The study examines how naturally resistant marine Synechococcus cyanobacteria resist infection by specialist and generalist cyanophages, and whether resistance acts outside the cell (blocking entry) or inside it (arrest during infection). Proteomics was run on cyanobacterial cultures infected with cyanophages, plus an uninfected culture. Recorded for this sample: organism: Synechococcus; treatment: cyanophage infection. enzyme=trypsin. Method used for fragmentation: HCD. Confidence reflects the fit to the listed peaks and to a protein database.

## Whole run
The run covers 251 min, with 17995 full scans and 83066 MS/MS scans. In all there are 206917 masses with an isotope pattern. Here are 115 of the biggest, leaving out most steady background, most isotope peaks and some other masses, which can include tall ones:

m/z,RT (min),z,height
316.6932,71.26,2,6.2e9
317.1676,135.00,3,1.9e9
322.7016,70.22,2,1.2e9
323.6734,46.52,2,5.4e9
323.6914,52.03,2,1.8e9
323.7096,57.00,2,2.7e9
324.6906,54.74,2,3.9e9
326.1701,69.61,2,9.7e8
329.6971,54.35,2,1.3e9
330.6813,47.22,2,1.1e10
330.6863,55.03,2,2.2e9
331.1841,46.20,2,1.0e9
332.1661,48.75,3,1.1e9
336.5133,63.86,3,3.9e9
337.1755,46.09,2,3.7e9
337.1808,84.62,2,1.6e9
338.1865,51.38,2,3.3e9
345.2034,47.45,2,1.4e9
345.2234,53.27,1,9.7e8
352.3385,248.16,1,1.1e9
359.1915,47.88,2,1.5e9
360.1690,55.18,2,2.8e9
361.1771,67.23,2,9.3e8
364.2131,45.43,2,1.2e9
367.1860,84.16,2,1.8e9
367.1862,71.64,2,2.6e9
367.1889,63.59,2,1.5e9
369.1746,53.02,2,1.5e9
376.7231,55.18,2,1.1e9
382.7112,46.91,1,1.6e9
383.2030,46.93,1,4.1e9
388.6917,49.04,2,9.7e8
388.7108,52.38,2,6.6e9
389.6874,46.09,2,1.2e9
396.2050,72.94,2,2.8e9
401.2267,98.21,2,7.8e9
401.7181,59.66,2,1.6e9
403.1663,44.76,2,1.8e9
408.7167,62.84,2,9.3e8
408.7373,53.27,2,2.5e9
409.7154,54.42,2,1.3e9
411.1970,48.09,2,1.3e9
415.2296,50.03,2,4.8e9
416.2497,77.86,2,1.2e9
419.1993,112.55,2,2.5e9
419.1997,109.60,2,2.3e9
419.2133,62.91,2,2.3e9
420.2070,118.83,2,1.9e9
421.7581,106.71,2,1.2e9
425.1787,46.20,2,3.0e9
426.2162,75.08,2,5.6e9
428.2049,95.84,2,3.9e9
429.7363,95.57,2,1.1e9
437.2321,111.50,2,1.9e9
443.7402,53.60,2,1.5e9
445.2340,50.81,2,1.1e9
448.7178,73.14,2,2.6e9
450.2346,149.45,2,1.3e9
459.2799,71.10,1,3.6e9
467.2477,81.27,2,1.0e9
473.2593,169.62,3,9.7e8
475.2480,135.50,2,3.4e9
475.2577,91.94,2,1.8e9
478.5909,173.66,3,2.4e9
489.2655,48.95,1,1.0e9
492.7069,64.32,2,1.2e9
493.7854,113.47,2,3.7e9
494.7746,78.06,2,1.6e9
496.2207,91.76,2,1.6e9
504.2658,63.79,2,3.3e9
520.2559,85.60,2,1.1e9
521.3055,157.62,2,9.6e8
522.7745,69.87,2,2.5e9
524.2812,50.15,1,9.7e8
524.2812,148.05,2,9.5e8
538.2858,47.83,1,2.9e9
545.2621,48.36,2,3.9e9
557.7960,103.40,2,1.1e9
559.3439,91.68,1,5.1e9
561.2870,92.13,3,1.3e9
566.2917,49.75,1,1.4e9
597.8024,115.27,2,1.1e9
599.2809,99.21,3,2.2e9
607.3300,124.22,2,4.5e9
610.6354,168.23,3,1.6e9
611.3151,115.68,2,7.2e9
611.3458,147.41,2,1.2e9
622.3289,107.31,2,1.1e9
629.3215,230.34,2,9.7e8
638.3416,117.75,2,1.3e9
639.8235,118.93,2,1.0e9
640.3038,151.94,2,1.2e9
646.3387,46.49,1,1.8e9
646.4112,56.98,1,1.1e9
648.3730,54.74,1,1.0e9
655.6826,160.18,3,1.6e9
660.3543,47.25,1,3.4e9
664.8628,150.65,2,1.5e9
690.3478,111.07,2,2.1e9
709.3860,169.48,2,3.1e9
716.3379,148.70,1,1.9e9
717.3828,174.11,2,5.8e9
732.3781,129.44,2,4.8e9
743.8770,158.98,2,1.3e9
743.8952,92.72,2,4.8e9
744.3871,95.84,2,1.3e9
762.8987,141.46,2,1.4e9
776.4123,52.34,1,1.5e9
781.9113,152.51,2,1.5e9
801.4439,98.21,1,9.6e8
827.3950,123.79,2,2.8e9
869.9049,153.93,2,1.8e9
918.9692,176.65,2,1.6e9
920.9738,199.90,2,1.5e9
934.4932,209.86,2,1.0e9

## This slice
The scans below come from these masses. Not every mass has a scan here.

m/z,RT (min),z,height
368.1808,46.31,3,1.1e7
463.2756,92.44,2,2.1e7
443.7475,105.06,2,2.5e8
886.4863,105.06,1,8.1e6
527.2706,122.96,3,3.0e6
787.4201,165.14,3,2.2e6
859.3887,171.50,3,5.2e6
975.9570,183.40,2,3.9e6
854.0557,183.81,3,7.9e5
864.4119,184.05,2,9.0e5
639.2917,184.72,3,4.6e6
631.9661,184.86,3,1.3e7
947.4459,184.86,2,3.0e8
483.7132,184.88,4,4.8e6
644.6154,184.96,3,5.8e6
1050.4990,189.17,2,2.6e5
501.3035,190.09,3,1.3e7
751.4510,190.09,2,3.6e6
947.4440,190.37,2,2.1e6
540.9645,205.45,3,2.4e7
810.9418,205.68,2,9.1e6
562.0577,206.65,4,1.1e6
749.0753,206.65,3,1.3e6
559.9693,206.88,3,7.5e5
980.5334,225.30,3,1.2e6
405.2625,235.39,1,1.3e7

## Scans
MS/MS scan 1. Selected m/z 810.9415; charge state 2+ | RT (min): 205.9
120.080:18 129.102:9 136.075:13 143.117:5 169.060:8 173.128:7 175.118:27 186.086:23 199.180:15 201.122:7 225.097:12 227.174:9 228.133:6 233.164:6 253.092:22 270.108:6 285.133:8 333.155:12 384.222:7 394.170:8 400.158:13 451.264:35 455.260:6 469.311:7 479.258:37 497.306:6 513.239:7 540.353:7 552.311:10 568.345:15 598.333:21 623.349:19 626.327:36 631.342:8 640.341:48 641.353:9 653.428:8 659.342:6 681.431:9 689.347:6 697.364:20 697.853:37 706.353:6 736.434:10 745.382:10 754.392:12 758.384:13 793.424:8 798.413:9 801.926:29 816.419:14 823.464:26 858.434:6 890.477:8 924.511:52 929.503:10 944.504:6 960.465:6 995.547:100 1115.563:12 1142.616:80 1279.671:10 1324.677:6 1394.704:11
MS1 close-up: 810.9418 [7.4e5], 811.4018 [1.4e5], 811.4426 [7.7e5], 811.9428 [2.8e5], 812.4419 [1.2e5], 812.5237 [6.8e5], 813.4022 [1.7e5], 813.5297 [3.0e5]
Peptide candidates:
- LLDHFATSIATYLR 99%
Peak labels: 175.118 (y1); 451.264 (y3); 552.311 (y4); 623.349 (y5); 736.434 (y6); 823.464 (y7); 924.511 (y8); 995.547 (y9); 1142.616 (y10); 1279.671 (y11); 640.341 (y11^2+); 1394.704 (y12); 697.853 (y12^2+); 754.392 (y13^2+); 227.174 (b2); 479.258 (b4); 626.327 (b5); 697.364 (b6); 798.413 (b7); 689.347 (y12-NH3^2+); 199.180 (a2); 598.333 (a5); 801.926 (precursor-H2O^2+); 173.128 (internal SI-CO); 201.122 (internal SI); 225.097 (internal DH-CO); 253.092 (internal DH); 285.133 (internal HF); 400.158 (internal DHF); 120.080 (imm(F)); 136.075 (imm(Y))

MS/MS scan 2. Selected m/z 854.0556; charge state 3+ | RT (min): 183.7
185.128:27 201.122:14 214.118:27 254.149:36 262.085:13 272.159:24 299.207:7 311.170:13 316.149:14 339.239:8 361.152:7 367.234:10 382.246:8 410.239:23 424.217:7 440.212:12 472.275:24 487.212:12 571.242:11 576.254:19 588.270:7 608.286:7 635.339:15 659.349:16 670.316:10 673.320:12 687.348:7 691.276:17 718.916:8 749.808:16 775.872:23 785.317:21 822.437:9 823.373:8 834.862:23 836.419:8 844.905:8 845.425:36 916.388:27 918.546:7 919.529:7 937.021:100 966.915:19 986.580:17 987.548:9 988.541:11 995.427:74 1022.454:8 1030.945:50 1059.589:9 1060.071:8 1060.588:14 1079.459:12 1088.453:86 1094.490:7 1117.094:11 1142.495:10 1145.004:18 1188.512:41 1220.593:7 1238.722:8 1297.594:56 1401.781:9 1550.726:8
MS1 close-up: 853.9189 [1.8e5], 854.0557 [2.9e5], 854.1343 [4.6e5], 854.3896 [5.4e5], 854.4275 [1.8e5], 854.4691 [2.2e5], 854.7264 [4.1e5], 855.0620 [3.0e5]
Peptide candidates:
- ALSIDAGTYVAGFSNMRN[Deamidated]DGC[Carbamidomethyl]SPR 75%
- ALSIDAGTYVAGFSN[Deamidated]MRNDGC[Carbamidomethyl]SPR 20%
Positional isomers that this scan does not fully resolve.
Peak labels for the leading candidate: 576.254 (y5); 691.276 (y6); 749.808 (y13^2+); 785.317 (y14^2+); 834.862 (y15^2+); 916.388 (y16^2+); 966.915 (y17^2+); 995.427 (y18^2+); 1030.945 (y19^2+); 1088.453 (y20^2+); 1188.512 (y22^2+); 185.128 (b2); 272.159 (b3); 1145.004 (b22^2+); 1079.459 (y20-H2O^2+); 254.149 (b3-H2O); 367.234 (b4-H2O); 201.122 (internal LS); 316.149 (internal SID)

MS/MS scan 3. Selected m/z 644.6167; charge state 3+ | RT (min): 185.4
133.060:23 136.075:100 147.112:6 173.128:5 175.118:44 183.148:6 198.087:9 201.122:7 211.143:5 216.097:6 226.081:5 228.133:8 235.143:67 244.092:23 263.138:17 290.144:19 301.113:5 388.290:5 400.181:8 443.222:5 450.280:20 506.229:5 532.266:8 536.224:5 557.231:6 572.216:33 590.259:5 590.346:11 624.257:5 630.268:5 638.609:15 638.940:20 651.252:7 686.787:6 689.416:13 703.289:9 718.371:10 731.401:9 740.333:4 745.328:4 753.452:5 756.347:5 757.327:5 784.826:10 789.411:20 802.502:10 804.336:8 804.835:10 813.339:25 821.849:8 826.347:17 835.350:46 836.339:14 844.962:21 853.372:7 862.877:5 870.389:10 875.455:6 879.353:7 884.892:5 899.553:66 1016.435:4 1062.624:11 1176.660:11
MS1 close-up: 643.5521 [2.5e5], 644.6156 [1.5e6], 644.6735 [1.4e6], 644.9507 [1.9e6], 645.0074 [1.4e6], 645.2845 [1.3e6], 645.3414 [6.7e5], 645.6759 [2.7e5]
Peptide candidates:
- YVTYSAFTGDASVLEDR with a calcium ion in place of two protons (+37.947 Da) (unlocalised) 90%
Peak labels: 175.118 (y1); 290.144 (y2); 532.266 (y4); 718.371 (y6); 789.411 (y7); 624.257 (y11^2+); 703.289 (y13^2+); 784.826 (y14^2+); 835.350 (y15^2+); 884.892 (y16^2+); 590.259 (y16^3+); 263.138 (b2); 826.347 (y15-H2O^2+); 235.143 (a2); 638.609 (precursor-H2O^3+); 638.940 (precursor-NH3^3+); 173.128 (internal VT-CO); 201.122 (internal VT); 136.075 (imm(Y))

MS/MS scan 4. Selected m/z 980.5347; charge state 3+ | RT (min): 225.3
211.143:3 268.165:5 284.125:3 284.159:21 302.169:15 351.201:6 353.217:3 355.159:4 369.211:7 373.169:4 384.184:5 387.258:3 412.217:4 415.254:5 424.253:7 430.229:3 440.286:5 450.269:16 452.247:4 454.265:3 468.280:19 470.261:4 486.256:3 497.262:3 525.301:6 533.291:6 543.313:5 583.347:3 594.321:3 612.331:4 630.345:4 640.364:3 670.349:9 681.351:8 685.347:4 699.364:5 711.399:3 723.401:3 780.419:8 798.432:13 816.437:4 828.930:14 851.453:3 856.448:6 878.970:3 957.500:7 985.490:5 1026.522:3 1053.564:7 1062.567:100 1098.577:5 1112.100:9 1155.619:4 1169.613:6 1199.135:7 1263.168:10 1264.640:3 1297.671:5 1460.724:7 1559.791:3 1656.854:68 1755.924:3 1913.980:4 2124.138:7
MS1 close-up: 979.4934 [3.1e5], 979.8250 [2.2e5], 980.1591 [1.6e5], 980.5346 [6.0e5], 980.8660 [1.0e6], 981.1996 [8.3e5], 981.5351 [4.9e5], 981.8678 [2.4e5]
Peptide candidates:
- TSIIGASSVPIGTVPVYQALESVHGSIEK 90%
Peak labels: 533.291 (y5); 670.349 (y6); 856.448 (y8); 985.490 (y9); 1098.577 (y10); 1169.613 (y11); 1297.671 (y12); 1460.724 (y13); 1559.791 (y14); 1656.854 (y15); 828.930 (y15^2+); 1755.924 (y16); 1913.980 (y18); 957.500 (y18^2+); 2124.138 (y20); 1062.567 (y20^2+); 1112.100 (y21^2+); 1155.619 (y22^2+); 1199.135 (y23^2+); 1263.168 (y25^2+); 302.169 (b3); 415.254 (b4); 543.313 (b6); 630.345 (b7); 816.437 (b9); 1053.564 (y20-H2O^2+); 284.159 (b3-H2O); 454.265 (b5-H2O); 525.301 (b6-H2O); 612.331 (b7-H2O); 699.364 (b8-H2O); 798.432 (b9-H2O); 387.258 (a4); 211.143 (internal PI); 268.165 (internal PIG); 369.211 (internal PIGT); 468.280 (internal PIGTV)

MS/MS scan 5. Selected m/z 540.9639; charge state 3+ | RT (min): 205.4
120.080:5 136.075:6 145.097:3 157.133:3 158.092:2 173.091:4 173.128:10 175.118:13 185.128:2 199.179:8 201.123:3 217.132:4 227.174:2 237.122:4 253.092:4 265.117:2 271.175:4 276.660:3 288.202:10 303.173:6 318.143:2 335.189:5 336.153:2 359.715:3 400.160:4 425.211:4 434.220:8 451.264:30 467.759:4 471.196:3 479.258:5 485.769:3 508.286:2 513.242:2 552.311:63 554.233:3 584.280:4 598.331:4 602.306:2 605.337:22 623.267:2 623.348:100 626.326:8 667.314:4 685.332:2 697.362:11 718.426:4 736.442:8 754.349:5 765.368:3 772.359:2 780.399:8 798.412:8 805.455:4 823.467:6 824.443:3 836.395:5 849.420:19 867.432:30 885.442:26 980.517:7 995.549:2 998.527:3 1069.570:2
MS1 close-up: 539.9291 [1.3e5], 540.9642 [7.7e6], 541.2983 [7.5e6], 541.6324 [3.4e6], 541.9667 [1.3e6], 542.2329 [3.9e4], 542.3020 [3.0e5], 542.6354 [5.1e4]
Same neutral mass as scan 1, in a different charge state. Recurring here: scan 1's b6, b7, y1, y3, y4, y5, y7 and y9.
Peptide candidates:
- LLDHFATSIATYLR 99%
Peak labels: 175.118 (y1); 288.202 (y2); 451.264 (y3); 552.311 (y4); 276.660 (y4^2+); 623.348 (y5); 823.467 (y7); 995.549 (y9); 227.174 (b2); 479.258 (b4); 626.326 (b5); 697.362 (b6); 798.412 (b7); 885.442 (b8); 998.527 (b9); 1069.570 (b10); 158.092 (y1-NH3); 271.175 (y2-NH3); 605.337 (y5-H2O); 303.173 (y5-H2O^2+); 718.426 (y6-H2O); 359.715 (y6-H2O^2+); 805.455 (y7-H2O); 780.399 (b7-H2O); 867.432 (b8-H2O); 434.220 (b8-H2O^2+); 980.517 (b9-H2O); 199.179 (a2); 598.331 (a5); 145.097 (internal AT-CO); 157.133 (internal IA-CO); 173.091 (internal AT); 173.128 (internal SI-CO); 185.128 (internal IA); 201.123 (internal SI); 237.122 (internal TY-CO); 253.092 (internal DH); 265.117 (internal TY); 318.143 (internal ATY-H2O); 336.153 (internal ATY); 400.160 (internal DHF); 471.196 (internal DHFA); 513.242 (internal LDHF); 120.080 (imm(F)); 136.075 (imm(Y))

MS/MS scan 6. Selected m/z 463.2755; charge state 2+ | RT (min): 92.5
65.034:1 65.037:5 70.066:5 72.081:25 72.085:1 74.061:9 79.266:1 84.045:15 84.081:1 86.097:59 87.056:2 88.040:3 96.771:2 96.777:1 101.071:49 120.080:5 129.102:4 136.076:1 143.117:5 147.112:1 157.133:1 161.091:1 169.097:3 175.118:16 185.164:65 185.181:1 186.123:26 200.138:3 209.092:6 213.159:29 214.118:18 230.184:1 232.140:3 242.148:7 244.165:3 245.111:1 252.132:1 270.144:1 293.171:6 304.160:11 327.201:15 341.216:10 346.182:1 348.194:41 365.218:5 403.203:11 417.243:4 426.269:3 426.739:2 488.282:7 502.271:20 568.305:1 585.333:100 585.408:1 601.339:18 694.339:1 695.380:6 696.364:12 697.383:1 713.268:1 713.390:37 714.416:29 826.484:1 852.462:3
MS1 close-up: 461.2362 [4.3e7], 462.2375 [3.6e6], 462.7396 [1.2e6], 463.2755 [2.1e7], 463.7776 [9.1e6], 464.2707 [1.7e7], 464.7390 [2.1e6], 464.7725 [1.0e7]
Peptide candidates:
- VIQPALER 99%
Peak labels: 175.118 (y1); 304.160 (y2); 417.243 (y3); 488.282 (y4); 585.333 (y5); 293.171 (y5^2+); 713.390 (y6); 213.159 (b2); 341.216 (b3); 568.305 (y5-NH3); 695.380 (y6-H2O); 696.364 (y6-NH3); 348.194 (y6-H2O^2+); 185.164 (a2); 169.097 (internal PA); 242.148 (internal IQ); 70.066 (imm(P)); 72.081 (imm(V)); 84.045 (imm(E-H2O)); 86.097 (imm(L/I)); 101.071 (imm(Q))

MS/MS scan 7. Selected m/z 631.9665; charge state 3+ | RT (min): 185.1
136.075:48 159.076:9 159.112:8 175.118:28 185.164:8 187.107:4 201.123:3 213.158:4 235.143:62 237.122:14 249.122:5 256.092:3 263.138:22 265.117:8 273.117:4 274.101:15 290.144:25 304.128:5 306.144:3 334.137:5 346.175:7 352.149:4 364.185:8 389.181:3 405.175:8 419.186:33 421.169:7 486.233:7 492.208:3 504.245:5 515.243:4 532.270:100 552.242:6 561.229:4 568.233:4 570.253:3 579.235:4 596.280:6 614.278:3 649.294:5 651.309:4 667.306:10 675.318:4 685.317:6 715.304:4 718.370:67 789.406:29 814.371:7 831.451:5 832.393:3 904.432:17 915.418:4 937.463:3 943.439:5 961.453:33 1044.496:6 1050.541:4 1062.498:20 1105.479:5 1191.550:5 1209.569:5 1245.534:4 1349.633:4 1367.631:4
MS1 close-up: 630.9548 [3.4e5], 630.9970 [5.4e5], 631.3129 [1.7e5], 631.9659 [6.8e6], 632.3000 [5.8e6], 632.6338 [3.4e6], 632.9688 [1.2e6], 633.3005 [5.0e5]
Relative to scan 3, this peptide measures about 37.95 Da lighter. Recurring here: that scan's b2, y1, y2, y4, y6 and y7.
Peptide candidates:
- YVTYSAFTGDASVLEDR 99%
Peak labels: 175.118 (y1); 290.144 (y2); 419.186 (y3); 532.270 (y4); 718.370 (y6); 789.406 (y7); 904.432 (y8); 961.453 (y9); 1062.498 (y10); 1209.569 (y11); 1367.631 (y13); 263.138 (b2); 364.185 (b3); 614.278 (b5); 685.317 (b6); 1105.479 (b10); 273.117 (y2-NH3); 515.243 (y4-NH3); 943.439 (y9-H2O); 1044.496 (y10-H2O); 1191.550 (y11-H2O); 1349.633 (y13-H2O); 675.318 (y13-H2O^2+); 346.175 (b3-H2O); 667.306 (b6-H2O); 814.371 (b7-H2O); 915.418 (b8-H2O); 1245.534 (b12-H2O); 235.143 (a2); 159.076 (internal SA); 159.112 (internal SV-CO); 185.164 (internal VL-CO); 187.107 (internal SV); 201.123 (internal VT); 213.158 (internal VL); 237.122 (internal TY-CO); 249.122 (internal FT); 256.092 (internal TGD-H2O); 265.117 (internal TY); 274.101 (internal TGD); 306.144 (internal SAF); 334.137 (internal TYS-H2O); 352.149 (internal TYS); 421.169 (internal FTGD); 136.075 (imm(Y))

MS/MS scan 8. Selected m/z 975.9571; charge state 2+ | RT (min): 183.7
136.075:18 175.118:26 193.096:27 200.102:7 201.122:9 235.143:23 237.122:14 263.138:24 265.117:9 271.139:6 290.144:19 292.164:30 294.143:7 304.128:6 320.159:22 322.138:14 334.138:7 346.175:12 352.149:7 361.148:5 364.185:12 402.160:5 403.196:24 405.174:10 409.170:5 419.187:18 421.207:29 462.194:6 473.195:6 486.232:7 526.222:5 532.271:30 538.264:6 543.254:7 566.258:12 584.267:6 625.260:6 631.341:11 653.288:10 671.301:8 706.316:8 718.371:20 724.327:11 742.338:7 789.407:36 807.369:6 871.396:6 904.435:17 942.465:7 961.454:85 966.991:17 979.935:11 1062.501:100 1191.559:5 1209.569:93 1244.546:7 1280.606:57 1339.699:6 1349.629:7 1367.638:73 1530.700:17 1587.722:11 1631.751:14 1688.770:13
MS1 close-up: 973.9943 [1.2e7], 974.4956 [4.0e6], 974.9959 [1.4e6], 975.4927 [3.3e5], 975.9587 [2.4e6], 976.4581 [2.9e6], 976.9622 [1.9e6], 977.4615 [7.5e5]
Against scan 7, the neutral mass is about 57.02 Da heavier. Shared peaks include scan 7's y4, y6, y7, y8, y9, y10, y11 and y13. Shifted by that mass: that scan's b2 to 320.159, b3 to 421.207, b5 to 671.301, b6 to 742.338.
Peptide candidates:
- [Carbamidomethyl]-YVTYSAFTGDASVLEDR 60%
Peak labels: 175.118 (y1); 290.144 (y2); 419.187 (y3); 532.271 (y4); 631.341 (y5); 718.371 (y6); 789.407 (y7); 904.435 (y8); 961.454 (y9); 1062.501 (y10); 1209.569 (y11); 1280.606 (y12); 1367.638 (y13); 1530.700 (y14); 1631.751 (y15); 320.159 (b2); 421.207 (b3); 584.267 (b4); 671.301 (b5); 742.338 (b6); 402.160 (y3-NH3); 1191.559 (y11-H2O); 1349.629 (y13-H2O); 807.369 (y15-H2O^2+); 403.196 (b3-H2O); 566.258 (b4-H2O); 653.288 (b5-H2O); 724.327 (b6-H2O); 871.396 (b7-H2O); 193.096 (a1); 292.164 (a2); 201.122 (internal VT); 237.122 (internal TY-CO); 265.117 (internal TY); 304.128 (internal YSA-H2O); 322.138 (internal YSA); 334.138 (internal TYS-H2O); 346.175 (internal VTY-H2O); 352.149 (internal TYS); 364.185 (internal VTY); 136.075 (imm(Y))

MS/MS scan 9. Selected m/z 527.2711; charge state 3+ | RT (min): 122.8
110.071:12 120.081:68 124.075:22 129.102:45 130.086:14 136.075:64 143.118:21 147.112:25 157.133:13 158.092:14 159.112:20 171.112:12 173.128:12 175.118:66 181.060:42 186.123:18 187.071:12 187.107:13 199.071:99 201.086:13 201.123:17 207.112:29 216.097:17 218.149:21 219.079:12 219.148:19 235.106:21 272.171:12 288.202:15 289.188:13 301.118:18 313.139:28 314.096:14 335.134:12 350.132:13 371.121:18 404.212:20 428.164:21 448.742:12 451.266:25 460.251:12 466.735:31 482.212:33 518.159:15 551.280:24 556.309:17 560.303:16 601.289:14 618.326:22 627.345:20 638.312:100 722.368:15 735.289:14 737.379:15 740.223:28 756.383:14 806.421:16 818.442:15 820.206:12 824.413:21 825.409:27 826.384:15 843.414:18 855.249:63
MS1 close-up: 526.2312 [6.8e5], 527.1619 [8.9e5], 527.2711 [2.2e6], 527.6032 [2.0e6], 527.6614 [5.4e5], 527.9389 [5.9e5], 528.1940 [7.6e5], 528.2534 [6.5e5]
Peptide candidates:
- GLK[Carbamidomethyl]AEAESVSFDAAK 50%
- GLKAE[Carbamidomethyl]AESVSFDAAK 15%
- [Carbamidomethyl]-GLKAEAESVSFDAAK 5%
Positional isomers that this scan does not fully resolve.
Peak labels for the leading candidate: 147.112 (y1); 218.149 (y2); 289.188 (y3); 404.212 (y4); 551.280 (y5); 638.312 (y6); 737.379 (y7); 824.413 (y8); 171.112 (b2); 556.309 (b5); 627.345 (b6); 756.383 (b7); 843.414 (b8); 129.102 (y1-H2O); 130.086 (y1-NH3); 201.123 (y2-NH3); 825.409 (b8-H2O); 826.384 (b8-NH3); 143.118 (a2); 350.132 (internal SFD); 120.081 (imm(F))

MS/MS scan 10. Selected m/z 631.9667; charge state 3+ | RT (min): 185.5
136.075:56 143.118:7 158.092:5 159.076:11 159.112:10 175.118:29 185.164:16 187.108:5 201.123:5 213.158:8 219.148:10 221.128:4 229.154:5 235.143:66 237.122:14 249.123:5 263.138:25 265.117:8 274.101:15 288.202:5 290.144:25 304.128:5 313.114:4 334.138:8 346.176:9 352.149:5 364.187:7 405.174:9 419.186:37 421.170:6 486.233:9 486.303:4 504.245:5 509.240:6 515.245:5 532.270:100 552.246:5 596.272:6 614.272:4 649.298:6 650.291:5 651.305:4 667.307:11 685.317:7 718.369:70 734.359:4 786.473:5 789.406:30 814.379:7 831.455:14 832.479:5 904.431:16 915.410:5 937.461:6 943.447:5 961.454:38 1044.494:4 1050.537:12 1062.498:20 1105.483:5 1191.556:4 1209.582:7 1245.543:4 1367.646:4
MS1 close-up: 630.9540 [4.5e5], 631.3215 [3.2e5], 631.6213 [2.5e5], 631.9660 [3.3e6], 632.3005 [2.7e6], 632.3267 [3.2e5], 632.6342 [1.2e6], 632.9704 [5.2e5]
The same precursor as scan 7 and at about the same time. The peaks in common include scan 7's y3, y4, y6, y7, y8, y9, y10 and y13.
Peptide candidates:
- YVTYSAFTGDASVLEDR 99%
Peak labels: 175.118 (y1); 290.144 (y2); 419.186 (y3); 532.270 (y4); 718.369 (y6); 789.406 (y7); 904.431 (y8); 961.454 (y9); 1062.498 (y10); 1367.646 (y13); 263.138 (b2); 364.187 (b3); 685.317 (b6); 1105.483 (b10); 158.092 (y1-NH3); 515.245 (y4-NH3); 943.447 (y9-H2O); 1044.494 (y10-H2O); 1191.556 (y11-H2O); 346.176 (b3-H2O); 509.240 (b4-H2O); 596.272 (b5-H2O); 667.307 (b6-H2O); 814.379 (b7-H2O); 1245.543 (b12-H2O); 235.143 (a2); 159.076 (internal SA); 159.112 (internal SV-CO); 185.164 (internal VL-CO); 187.108 (internal SV); 201.123 (internal VT); 213.158 (internal VL); 221.128 (internal FT-CO); 237.122 (internal TY-CO); 249.123 (internal FT); 265.117 (internal TY); 274.101 (internal TGD); 334.138 (internal TYS-H2O); 352.149 (internal TYS); 421.170 (internal FTGD); 136.075 (imm(Y))

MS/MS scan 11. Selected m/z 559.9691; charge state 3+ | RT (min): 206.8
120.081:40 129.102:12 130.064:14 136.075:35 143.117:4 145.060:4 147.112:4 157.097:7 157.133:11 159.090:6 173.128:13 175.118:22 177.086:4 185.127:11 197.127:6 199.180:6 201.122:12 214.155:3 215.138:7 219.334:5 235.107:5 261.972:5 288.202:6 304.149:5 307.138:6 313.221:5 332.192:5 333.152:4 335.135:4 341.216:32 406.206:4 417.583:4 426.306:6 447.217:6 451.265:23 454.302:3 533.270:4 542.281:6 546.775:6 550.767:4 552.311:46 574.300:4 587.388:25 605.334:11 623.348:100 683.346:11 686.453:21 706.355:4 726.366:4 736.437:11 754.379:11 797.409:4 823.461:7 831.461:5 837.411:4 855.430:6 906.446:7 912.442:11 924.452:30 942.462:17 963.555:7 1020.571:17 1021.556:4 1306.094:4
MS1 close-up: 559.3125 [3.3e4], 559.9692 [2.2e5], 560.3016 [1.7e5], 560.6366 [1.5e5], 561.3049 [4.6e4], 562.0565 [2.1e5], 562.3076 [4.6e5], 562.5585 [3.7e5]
Compared with scan 5, this peptide measures about 57.02 Da heavier. Recurring here: scan 5's y1, y2, y3, y4, y5 and y7. Moved by the same mass: that scan's b5 to 683.346, b6 to 754.379, b7 to 855.430, b8 to 942.462.
Peptide candidates:
- LLDH[Carbamidomethyl]FATSIATYLR 50%
- LLD[Carbamidomethyl]HFATSIATYLR 10%
- [Carbamidomethyl]-LLDHFATSIATYLR 10%
Positional isomers that this scan does not fully resolve.
Peak labels for the leading candidate: 175.118 (y1); 288.202 (y2); 451.265 (y3); 552.311 (y4); 623.348 (y5); 736.437 (y6); 823.461 (y7); 726.366 (y12^2+); 683.346 (b5); 754.379 (b6); 855.430 (b7); 942.462 (b8); 605.334 (y5-H2O); 924.452 (b8-H2O); 199.180 (a2); 157.133 (internal IA-CO); 173.128 (internal SI-CO); 185.127 (internal IA); 201.122 (internal SI); 120.081 (imm(F)); 136.075 (imm(Y))

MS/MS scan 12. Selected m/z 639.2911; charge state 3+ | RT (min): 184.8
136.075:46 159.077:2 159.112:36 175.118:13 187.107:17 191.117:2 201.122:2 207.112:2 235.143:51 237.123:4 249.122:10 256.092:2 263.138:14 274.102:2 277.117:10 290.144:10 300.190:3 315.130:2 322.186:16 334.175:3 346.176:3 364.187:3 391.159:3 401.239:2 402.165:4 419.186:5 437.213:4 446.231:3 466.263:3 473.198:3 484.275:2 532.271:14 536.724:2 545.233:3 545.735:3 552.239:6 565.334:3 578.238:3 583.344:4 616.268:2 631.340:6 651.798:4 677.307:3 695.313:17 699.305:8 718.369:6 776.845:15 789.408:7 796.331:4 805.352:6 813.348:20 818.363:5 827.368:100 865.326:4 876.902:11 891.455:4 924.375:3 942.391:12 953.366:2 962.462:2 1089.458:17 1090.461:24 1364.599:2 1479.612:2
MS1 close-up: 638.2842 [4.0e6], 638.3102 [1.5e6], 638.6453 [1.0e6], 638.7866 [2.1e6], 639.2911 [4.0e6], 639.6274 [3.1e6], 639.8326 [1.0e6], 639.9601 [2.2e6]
Compared with scan 10, the neutral mass is about 21.97 Da heavier. Recurring here: that scan's b2, b3, y1, y2, y3, y4, y6 and y7.
Peptide candidates:
- YVTYSAFTGDASVLEDR with a sodium ion in place of a proton (+21.982 Da); the site is not settled 90%
Peak labels: 175.118 (y1); 290.144 (y2); 419.186 (y3); 532.271 (y4); 631.340 (y5); 718.369 (y6); 789.408 (y7); 651.798 (y12^2+); 695.313 (y13^2+); 776.845 (y14^2+); 827.368 (y15^2+); 876.902 (y16^2+); 263.138 (b2); 364.187 (b3); 402.165 (y3-NH3); 818.363 (y15-H2O^2+); 346.176 (b3-H2O); 235.143 (a2); 159.077 (internal SA); 159.112 (internal SV-CO); 187.107 (internal SV); 201.122 (internal VT); 249.122 (internal FT); 300.190 (internal SVL); 136.075 (imm(Y))

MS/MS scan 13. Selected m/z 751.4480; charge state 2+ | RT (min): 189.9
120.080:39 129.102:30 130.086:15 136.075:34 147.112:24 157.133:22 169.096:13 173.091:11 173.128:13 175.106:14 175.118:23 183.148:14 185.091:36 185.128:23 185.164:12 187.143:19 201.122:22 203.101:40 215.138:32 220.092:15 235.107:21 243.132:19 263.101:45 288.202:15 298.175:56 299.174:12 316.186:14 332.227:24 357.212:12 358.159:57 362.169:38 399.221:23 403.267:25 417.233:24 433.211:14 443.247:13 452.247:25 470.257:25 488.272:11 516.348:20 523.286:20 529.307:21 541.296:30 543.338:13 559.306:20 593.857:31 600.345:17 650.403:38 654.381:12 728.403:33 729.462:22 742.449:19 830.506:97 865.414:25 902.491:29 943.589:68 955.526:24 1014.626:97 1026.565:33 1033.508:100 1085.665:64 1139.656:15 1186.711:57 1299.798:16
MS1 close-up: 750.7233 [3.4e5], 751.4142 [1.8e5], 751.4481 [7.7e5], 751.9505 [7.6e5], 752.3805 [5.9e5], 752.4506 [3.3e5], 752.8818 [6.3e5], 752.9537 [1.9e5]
Peptide candidates:
- TTLTAAITNVLAK[Carbamidomethyl]K 90%
Peak labels: 147.112 (y1); 332.227 (y2); 403.267 (y3); 516.348 (y4); 729.462 (y6); 830.506 (y7); 943.589 (y8); 1014.626 (y9); 1085.665 (y10); 543.338 (y10^2+); 1186.711 (y11); 593.857 (y11^2+); 1299.798 (y12); 650.403 (y12^2+); 203.101 (b2); 316.186 (b3); 417.233 (b4); 488.272 (b5); 559.306 (b6); 129.102 (y1-H2O); 130.086 (y1-NH3); 185.091 (b2-H2O); 298.175 (b3-H2O); 399.221 (b4-H2O); 470.257 (b5-H2O); 541.296 (b6-H2O); 654.381 (b7-H2O); 175.106 (a2); 742.449 (precursor-H2O^2+); 157.133 (internal AI-CO); 173.091 (internal TA); 185.128 (internal AI); 187.143 (internal TL-CO); 215.138 (internal TL); 357.212 (internal LTAA)

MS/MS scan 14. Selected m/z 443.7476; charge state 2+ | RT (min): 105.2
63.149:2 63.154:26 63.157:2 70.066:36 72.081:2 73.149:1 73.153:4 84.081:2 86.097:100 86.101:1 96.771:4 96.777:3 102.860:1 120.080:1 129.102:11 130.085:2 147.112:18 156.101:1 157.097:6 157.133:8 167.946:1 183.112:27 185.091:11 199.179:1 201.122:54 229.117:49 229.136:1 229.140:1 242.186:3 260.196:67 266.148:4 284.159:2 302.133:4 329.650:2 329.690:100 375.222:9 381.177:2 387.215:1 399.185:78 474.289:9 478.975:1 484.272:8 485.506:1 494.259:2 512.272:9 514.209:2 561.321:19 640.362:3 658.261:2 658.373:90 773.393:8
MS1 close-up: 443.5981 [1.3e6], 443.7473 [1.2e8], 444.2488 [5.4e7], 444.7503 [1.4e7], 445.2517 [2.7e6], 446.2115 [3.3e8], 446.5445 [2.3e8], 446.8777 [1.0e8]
Peptide candidates:
- LDPSVDLK 99%
Peak labels: 147.112 (y1); 260.196 (y2); 375.222 (y3); 474.289 (y4); 561.321 (y5); 658.373 (y6); 329.690 (y6^2+); 773.393 (y7); 229.117 (b2); 512.272 (b5); 129.102 (y1-H2O); 130.085 (y1-NH3); 242.186 (y2-H2O); 229.136 (y4-NH3^2+); 640.362 (y6-H2O); 494.259 (b5-H2O); 201.122 (a2); 484.272 (a5); 157.097 (internal PS-CO); 185.091 (internal PS); 266.148 (internal PSV-H2O); 284.159 (internal PSV); 302.133 (internal SVD); 399.185 (internal DPSV); 70.066 (imm(P)); 72.081 (imm(V)); 84.081 (imm(K-NH3)); 86.097 (imm(L/I))

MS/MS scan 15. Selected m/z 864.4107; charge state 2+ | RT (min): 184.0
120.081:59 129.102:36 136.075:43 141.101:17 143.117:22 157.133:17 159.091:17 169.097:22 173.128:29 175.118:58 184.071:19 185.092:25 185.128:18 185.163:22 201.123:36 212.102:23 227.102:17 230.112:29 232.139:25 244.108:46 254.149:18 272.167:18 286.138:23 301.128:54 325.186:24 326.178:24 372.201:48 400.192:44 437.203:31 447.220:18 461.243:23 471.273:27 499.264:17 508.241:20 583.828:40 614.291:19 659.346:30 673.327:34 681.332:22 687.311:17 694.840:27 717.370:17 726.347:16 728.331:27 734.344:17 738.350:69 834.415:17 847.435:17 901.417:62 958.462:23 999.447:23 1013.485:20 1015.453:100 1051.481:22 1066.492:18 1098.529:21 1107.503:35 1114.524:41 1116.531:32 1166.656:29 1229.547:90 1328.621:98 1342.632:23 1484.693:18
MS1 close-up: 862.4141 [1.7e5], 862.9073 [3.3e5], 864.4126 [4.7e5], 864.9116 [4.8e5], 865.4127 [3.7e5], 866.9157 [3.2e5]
Peptide candidates:
- GWGVVDVNYGGSTGFGR 99%
Peak labels: 175.118 (y1); 232.139 (y2); 681.332 (y7); 738.350 (y8); 901.417 (y9); 1015.453 (y10); 1114.524 (y11); 1229.547 (y12); 1328.621 (y13); 1484.693 (y15); 244.108 (b2); 301.128 (b3); 400.192 (b4); 499.264 (b5); 614.291 (b6); 734.344 (y15-NH3^2+); 372.201 (a4); 471.273 (a5); 120.081 (imm(F)); 136.075 (imm(Y)); 159.091 (imm(W))

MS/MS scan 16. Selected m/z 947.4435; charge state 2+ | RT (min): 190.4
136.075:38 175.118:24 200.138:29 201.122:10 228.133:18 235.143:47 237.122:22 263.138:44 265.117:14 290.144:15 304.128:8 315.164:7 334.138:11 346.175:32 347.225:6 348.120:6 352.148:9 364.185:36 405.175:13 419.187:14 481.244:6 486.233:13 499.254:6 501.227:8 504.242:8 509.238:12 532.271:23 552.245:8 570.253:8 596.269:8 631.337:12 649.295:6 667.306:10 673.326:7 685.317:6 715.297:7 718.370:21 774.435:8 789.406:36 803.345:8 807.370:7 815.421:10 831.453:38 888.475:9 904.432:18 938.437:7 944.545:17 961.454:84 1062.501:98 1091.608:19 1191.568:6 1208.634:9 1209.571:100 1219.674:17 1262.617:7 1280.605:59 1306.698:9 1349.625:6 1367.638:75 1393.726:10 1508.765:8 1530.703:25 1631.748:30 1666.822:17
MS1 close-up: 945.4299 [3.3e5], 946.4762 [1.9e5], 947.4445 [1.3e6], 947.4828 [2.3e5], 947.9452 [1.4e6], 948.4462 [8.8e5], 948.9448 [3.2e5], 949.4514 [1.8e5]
The same neutral mass as scan 7, at another charge, but 5 min later. Shared peaks include that scan's y4, y6, y7, y8, y9, y10, y11 and y13.
Peptide candidates:
- YVTYSAFTGDASVLEDR 99%
Peak labels: 175.118 (y1); 290.144 (y2); 419.187 (y3); 532.271 (y4); 631.337 (y5); 718.370 (y6); 789.406 (y7); 904.432 (y8); 961.454 (y9); 1062.501 (y10); 1209.571 (y11); 1280.605 (y12); 1367.638 (y13); 1530.703 (y14); 1631.748 (y15); 263.138 (b2); 364.185 (b3); 685.317 (b6); 1191.568 (y11-H2O); 1349.625 (y13-H2O); 807.370 (y15-H2O^2+); 346.175 (b3-H2O); 509.238 (b4-H2O); 596.269 (b5-H2O); 667.306 (b6-H2O); 235.143 (a2); 938.437 (precursor-H2O^2+); 201.122 (internal VT); 237.122 (internal TY-CO); 265.117 (internal TY); 334.138 (internal TYS-H2O); 352.148 (internal TYS); 136.075 (imm(Y))

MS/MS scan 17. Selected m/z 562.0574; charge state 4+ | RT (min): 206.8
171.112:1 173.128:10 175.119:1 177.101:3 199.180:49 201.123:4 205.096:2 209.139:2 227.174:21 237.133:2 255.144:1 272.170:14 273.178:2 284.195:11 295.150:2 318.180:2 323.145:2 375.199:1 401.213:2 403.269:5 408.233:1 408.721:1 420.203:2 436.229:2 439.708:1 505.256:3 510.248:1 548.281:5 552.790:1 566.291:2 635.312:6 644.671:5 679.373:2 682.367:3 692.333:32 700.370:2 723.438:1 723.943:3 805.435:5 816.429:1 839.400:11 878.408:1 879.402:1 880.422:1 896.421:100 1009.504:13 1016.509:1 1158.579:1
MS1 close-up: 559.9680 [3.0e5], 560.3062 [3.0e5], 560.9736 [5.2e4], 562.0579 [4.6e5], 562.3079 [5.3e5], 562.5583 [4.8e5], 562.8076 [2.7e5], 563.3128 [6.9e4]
Peptide candidates:
- SLIGAGHPILQAAAEHLFSAGGK 90%
Peak labels: 566.291 (y6); 679.373 (y7); 816.429 (y8); 408.721 (y8^2+); 1016.509 (y10); 1158.579 (y12); 700.370 (y14^2+); 805.435 (y16^2+); 644.671 (y20^3+); 682.367 (y21^3+); 201.123 (b2); 401.213 (y5-H2O); 548.281 (y6-H2O); 635.312 (y13-NH3^2+); 173.128 (a2)

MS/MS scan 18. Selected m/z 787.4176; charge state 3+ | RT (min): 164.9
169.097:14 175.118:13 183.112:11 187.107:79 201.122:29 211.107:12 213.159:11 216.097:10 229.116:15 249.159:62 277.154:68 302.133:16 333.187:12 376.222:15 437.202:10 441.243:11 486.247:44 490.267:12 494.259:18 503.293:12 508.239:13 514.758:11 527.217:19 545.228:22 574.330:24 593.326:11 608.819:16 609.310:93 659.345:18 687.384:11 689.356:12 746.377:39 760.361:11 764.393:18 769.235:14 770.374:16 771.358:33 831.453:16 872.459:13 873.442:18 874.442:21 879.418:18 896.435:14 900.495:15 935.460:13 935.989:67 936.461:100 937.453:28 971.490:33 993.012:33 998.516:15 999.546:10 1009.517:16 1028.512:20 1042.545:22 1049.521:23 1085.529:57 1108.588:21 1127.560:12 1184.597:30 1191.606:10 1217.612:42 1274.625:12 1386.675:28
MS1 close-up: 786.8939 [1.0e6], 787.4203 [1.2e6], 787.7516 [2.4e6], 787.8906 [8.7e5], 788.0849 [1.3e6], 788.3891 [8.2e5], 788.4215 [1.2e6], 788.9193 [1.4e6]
Peptide candidates:
- YLVNPTGK[Carbamidomethyl]FVVGGPQGDAGLTGR 65%
Peak labels: 175.118 (y1); 333.187 (y3); 503.293 (y5); 574.330 (y6); 689.356 (y7); 746.377 (y8); 874.442 (y9); 971.490 (y10); 486.247 (y10^2+); 1028.512 (y11); 514.758 (y11^2+); 1085.529 (y12); 1184.597 (y13); 935.989 (y19^2+); 993.012 (y20^2+); 1042.545 (y21^2+); 277.154 (b2); 376.222 (b3); 490.267 (b4); 249.159 (a2); 441.243 (internal PTGK[Carbamidomethyl]); 687.384 (internal PTGK[Carbamidomethyl]FV)

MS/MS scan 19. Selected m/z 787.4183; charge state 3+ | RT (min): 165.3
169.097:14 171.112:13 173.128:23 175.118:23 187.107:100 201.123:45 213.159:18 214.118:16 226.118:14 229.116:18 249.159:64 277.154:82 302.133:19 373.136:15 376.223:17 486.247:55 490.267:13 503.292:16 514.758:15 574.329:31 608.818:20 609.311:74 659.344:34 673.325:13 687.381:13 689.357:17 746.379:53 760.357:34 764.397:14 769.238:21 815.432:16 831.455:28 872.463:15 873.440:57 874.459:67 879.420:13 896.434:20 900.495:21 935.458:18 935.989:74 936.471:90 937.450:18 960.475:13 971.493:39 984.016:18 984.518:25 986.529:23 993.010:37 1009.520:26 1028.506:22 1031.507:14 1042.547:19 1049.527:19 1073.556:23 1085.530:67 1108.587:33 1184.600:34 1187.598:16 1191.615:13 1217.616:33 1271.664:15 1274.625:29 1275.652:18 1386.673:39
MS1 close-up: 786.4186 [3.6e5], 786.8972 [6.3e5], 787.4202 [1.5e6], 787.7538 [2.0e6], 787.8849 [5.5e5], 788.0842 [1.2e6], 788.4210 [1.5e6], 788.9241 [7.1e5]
Peptide candidates:
- YLVNPTGK[Carbamidomethyl]FVVGGPQGDAGLTGR 70%
Peak labels: 175.118 (y1); 503.292 (y5); 574.329 (y6); 689.357 (y7); 746.379 (y8); 971.493 (y10); 486.247 (y10^2+); 1028.506 (y11); 514.758 (y11^2+); 1085.530 (y12); 1184.600 (y13); 935.989 (y19^2+); 993.010 (y20^2+); 1042.547 (y21^2+); 277.154 (b2); 376.223 (b3); 490.267 (b4); 249.159 (a2); 214.118 (internal VGG); 687.381 (internal PTGK[Carbamidomethyl]FV)

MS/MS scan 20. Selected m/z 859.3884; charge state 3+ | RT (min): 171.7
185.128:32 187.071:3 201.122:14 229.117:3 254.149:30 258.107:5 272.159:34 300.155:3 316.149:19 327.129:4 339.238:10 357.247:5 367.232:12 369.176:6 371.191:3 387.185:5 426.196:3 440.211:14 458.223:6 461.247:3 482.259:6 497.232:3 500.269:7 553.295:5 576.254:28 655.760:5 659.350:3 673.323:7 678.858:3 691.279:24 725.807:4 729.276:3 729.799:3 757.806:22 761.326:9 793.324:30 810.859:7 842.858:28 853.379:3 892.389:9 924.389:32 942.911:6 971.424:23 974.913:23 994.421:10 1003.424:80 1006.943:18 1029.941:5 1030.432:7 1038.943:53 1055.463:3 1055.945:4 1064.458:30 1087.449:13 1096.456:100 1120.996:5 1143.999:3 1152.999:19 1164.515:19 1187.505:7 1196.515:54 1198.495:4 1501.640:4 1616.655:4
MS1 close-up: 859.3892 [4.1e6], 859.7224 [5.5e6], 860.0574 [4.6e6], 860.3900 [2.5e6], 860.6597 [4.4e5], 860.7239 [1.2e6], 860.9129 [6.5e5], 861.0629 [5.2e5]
Peptide candidates:
- ALSIDAGTYVAGFSNM[Oxidation]RN[Deamidated]DGC[Carbamidomethyl]SPR 85%
- ALSIDAGTYVAGFSN[Deamidated]M[Oxidation]RNDGC[Carbamidomethyl]SPR 15%
Positional isomers that this scan does not fully resolve.
Peak labels for the leading candidate: 576.254 (y5); 691.279 (y6); 655.760 (y11^2+); 757.806 (y13^2+); 793.324 (y14^2+); 842.858 (y15^2+); 924.389 (y16^2+); 974.913 (y17^2+); 1003.424 (y18^2+); 1038.943 (y19^2+); 1096.456 (y20^2+); 1196.515 (y22^2+); 185.128 (b2); 272.159 (b3); 500.269 (b5); 1152.999 (b22^2+); 725.807 (y13-CH4SO^2+); 761.326 (y14-CH4SO^2+); 810.859 (y15-CH4SO^2+); 892.389 (y16-CH4SO^2+); 942.911 (y17-CH4SO^2+); 971.424 (y18-CH4SO^2+); 994.421 (y18-H2O^2+); 1006.943 (y19-CH4SO^2+); 1029.941 (y19-H2O^2+); 1030.432 (y19-NH3^2+); 1064.458 (y20-CH4SO^2+); 1087.449 (y20-H2O^2+); 1164.515 (y22-CH4SO^2+); 1187.505 (y22-H2O^2+); 254.149 (b3-H2O); 367.232 (b4-H2O); 482.259 (b5-H2O); 553.295 (b6-H2O); 853.379 (precursor-H2O^3+); 187.071 (internal DA); 201.122 (internal LS); 229.117 (internal ID); 300.155 (internal IDA); 316.149 (internal SID); 387.185 (internal SIDA)

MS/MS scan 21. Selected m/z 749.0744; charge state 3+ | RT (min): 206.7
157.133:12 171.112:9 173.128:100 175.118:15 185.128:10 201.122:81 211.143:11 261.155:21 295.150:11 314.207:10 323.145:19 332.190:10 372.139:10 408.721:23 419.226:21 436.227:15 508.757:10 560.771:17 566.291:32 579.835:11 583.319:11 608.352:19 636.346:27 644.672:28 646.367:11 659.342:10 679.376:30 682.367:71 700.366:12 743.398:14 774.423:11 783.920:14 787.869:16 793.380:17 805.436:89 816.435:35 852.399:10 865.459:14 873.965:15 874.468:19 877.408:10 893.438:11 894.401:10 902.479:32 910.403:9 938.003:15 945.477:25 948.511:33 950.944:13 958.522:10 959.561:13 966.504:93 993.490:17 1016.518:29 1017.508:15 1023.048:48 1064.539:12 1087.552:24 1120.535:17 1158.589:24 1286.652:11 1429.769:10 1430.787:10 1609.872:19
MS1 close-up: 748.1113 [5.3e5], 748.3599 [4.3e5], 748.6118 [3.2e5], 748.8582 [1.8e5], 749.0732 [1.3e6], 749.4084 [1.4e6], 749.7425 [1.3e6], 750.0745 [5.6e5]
The same neutral mass as scan 17, in a different charge state and at about the same time. The peaks in common include scan 17's y8, y8^2+, y10, y12, y14^2+, y16^2+, y20^3+ and y21^3+.
Peptide candidates:
- SLIGAGHPILQAAAEHLFSAGGK 99%
Peak labels: 261.155 (y3); 332.190 (y4); 419.226 (y5); 566.291 (y6); 679.376 (y7); 816.435 (y8); 408.721 (y8^2+); 945.477 (y9); 1016.518 (y10); 508.757 (y10^2+); 1087.552 (y11); 1158.589 (y12); 1286.652 (y13); 700.366 (y14^2+); 1609.872 (y16); 805.436 (y16^2+); 873.965 (y17^2+); 902.479 (y18^2+); 938.003 (y19^2+); 966.504 (y20^2+); 644.672 (y20^3+); 1023.048 (y21^2+); 682.367 (y21^3+); 201.122 (b2); 314.207 (b3); 636.346 (b7); 959.561 (b10); 579.835 (b12^2+); 1429.769 (b15); 783.920 (b16^2+); 865.459 (y17-NH3^2+); 948.511 (b19-H2O^2+); 173.128 (a2); 608.352 (a7); 743.398 (precursor-NH3^3+); 171.112 (internal IG); 211.143 (internal PI); 323.145 (internal GAGH); 874.468 (y17^2+ isotope)

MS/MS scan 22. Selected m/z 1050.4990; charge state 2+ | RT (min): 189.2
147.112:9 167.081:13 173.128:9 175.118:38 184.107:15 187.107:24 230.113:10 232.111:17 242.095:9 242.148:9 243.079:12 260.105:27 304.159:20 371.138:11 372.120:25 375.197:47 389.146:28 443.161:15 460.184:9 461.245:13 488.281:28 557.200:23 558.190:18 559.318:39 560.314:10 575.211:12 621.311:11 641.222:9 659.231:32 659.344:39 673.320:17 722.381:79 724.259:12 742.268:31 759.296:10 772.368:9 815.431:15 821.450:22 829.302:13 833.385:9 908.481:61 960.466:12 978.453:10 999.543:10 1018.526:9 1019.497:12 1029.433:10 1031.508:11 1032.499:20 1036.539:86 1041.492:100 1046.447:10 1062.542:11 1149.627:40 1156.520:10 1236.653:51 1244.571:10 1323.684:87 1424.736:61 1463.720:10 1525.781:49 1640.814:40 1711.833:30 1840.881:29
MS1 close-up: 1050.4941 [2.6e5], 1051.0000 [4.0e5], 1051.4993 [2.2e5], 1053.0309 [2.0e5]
Peptide candidates:
- QMEADTTSSIQSVYALAER 99%
Peak labels: 175.118 (y1); 304.159 (y2); 375.197 (y3); 488.281 (y4); 559.318 (y5); 722.381 (y6); 821.450 (y7); 908.481 (y8); 1036.539 (y9); 1149.627 (y10); 1236.653 (y11); 1323.684 (y12); 1424.736 (y13); 1525.781 (y14); 1640.814 (y15); 1711.833 (y16); 1840.881 (y17); 260.105 (b2); 389.146 (b3); 460.184 (b4); 575.211 (b5); 1018.526 (y9-H2O); 242.095 (b2-H2O); 243.079 (b2-NH3); 371.138 (b3-H2O); 372.120 (b3-NH3); 443.161 (b4-NH3); 557.200 (b5-H2O); 558.190 (b5-NH3); 659.231 (b6-NH3); 759.296 (b7-H2O); 1046.447 (b10-H2O); 232.111 (a2); 1041.492 (precursor-H2O^2+); 187.107 (internal SV); 242.148 (internal IQ)

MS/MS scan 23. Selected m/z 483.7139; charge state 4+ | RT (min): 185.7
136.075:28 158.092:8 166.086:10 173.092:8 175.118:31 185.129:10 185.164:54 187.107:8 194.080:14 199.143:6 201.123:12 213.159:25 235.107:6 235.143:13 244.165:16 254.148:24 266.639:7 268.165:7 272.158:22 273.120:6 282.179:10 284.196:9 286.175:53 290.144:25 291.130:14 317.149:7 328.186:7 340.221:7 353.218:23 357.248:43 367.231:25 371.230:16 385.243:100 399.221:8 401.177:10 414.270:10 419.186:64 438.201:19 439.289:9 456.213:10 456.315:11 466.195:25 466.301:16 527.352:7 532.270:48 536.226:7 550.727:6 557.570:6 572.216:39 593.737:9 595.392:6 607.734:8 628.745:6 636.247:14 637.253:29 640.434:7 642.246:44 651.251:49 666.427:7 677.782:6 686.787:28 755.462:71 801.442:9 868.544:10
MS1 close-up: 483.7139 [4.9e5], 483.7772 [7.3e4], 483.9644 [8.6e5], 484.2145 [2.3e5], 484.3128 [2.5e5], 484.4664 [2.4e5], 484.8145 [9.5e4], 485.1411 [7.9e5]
Peptide candidates:
- YVTYSAFTGDASVLEDR plus a calcium ion in place of two protons (+37.947 Da), site not determined 40%
Peak labels: 175.118 (y1); 290.144 (y2); 419.186 (y3); 532.270 (y4); 266.639 (y4^2+); 550.727 (y10^2+); 158.092 (y1-NH3); 273.120 (y2-NH3); 401.177 (y3-H2O); 235.143 (a2); 136.075 (imm(Y))

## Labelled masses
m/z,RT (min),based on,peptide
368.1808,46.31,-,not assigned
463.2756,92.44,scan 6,VIQPALER
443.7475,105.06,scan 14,LDPSVDLK
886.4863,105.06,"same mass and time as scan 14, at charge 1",LDPSVDLK
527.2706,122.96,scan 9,GLK[Carbamidomethyl]AEAESVSFDAAK (uncertain)
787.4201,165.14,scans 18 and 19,YLVNPTGK[Carbamidomethyl]FVVGGPQGDAGLTGR (uncertain)
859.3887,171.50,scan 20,ALSIDAGTYVAGFSNM[Oxidation]RN[Deamidated]DGC[Carbamidomethyl]SPR (site uncertain)
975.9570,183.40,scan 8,[Carbamidomethyl]-YVTYSAFTGDASVLEDR (uncertain)
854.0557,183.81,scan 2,ALSIDAGTYVAGFSNMRN[Deamidated]DGC[Carbamidomethyl]SPR (site uncertain)
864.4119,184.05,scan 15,GWGVVDVNYGGSTGFGR
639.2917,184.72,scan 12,"YVTYSAFTGDASVLEDR and a sodium ion in place of a proton (+21.982 Da), position not fixed by the fragments"
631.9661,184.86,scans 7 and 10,YVTYSAFTGDASVLEDR
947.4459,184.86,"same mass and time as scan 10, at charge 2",YVTYSAFTGDASVLEDR
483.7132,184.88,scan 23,YVTYSAFTGDASVLEDR + a calcium ion in place of two protons (+37.947 Da) (site open) (only a guess)
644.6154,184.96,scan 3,YVTYSAFTGDASVLEDR with a calcium ion in place of two protons (+37.947 Da); the site is not settled
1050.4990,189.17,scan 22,QMEADTTSSIQSVYALAER
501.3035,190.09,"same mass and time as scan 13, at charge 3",TTLTAAITNVLAK[Carbamidomethyl]K
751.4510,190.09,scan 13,TTLTAAITNVLAK[Carbamidomethyl]K
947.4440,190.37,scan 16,YVTYSAFTGDASVLEDR
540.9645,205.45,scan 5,LLDHFATSIATYLR
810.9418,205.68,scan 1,LLDHFATSIATYLR
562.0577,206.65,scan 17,SLIGAGHPILQAAAEHLFSAGGK
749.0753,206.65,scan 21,SLIGAGHPILQAAAEHLFSAGGK
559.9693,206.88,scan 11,LLDH[Carbamidomethyl]FATSIATYLR (uncertain)
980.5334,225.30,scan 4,TSIIGASSVPIGTVPVYQALESVHGSIEK
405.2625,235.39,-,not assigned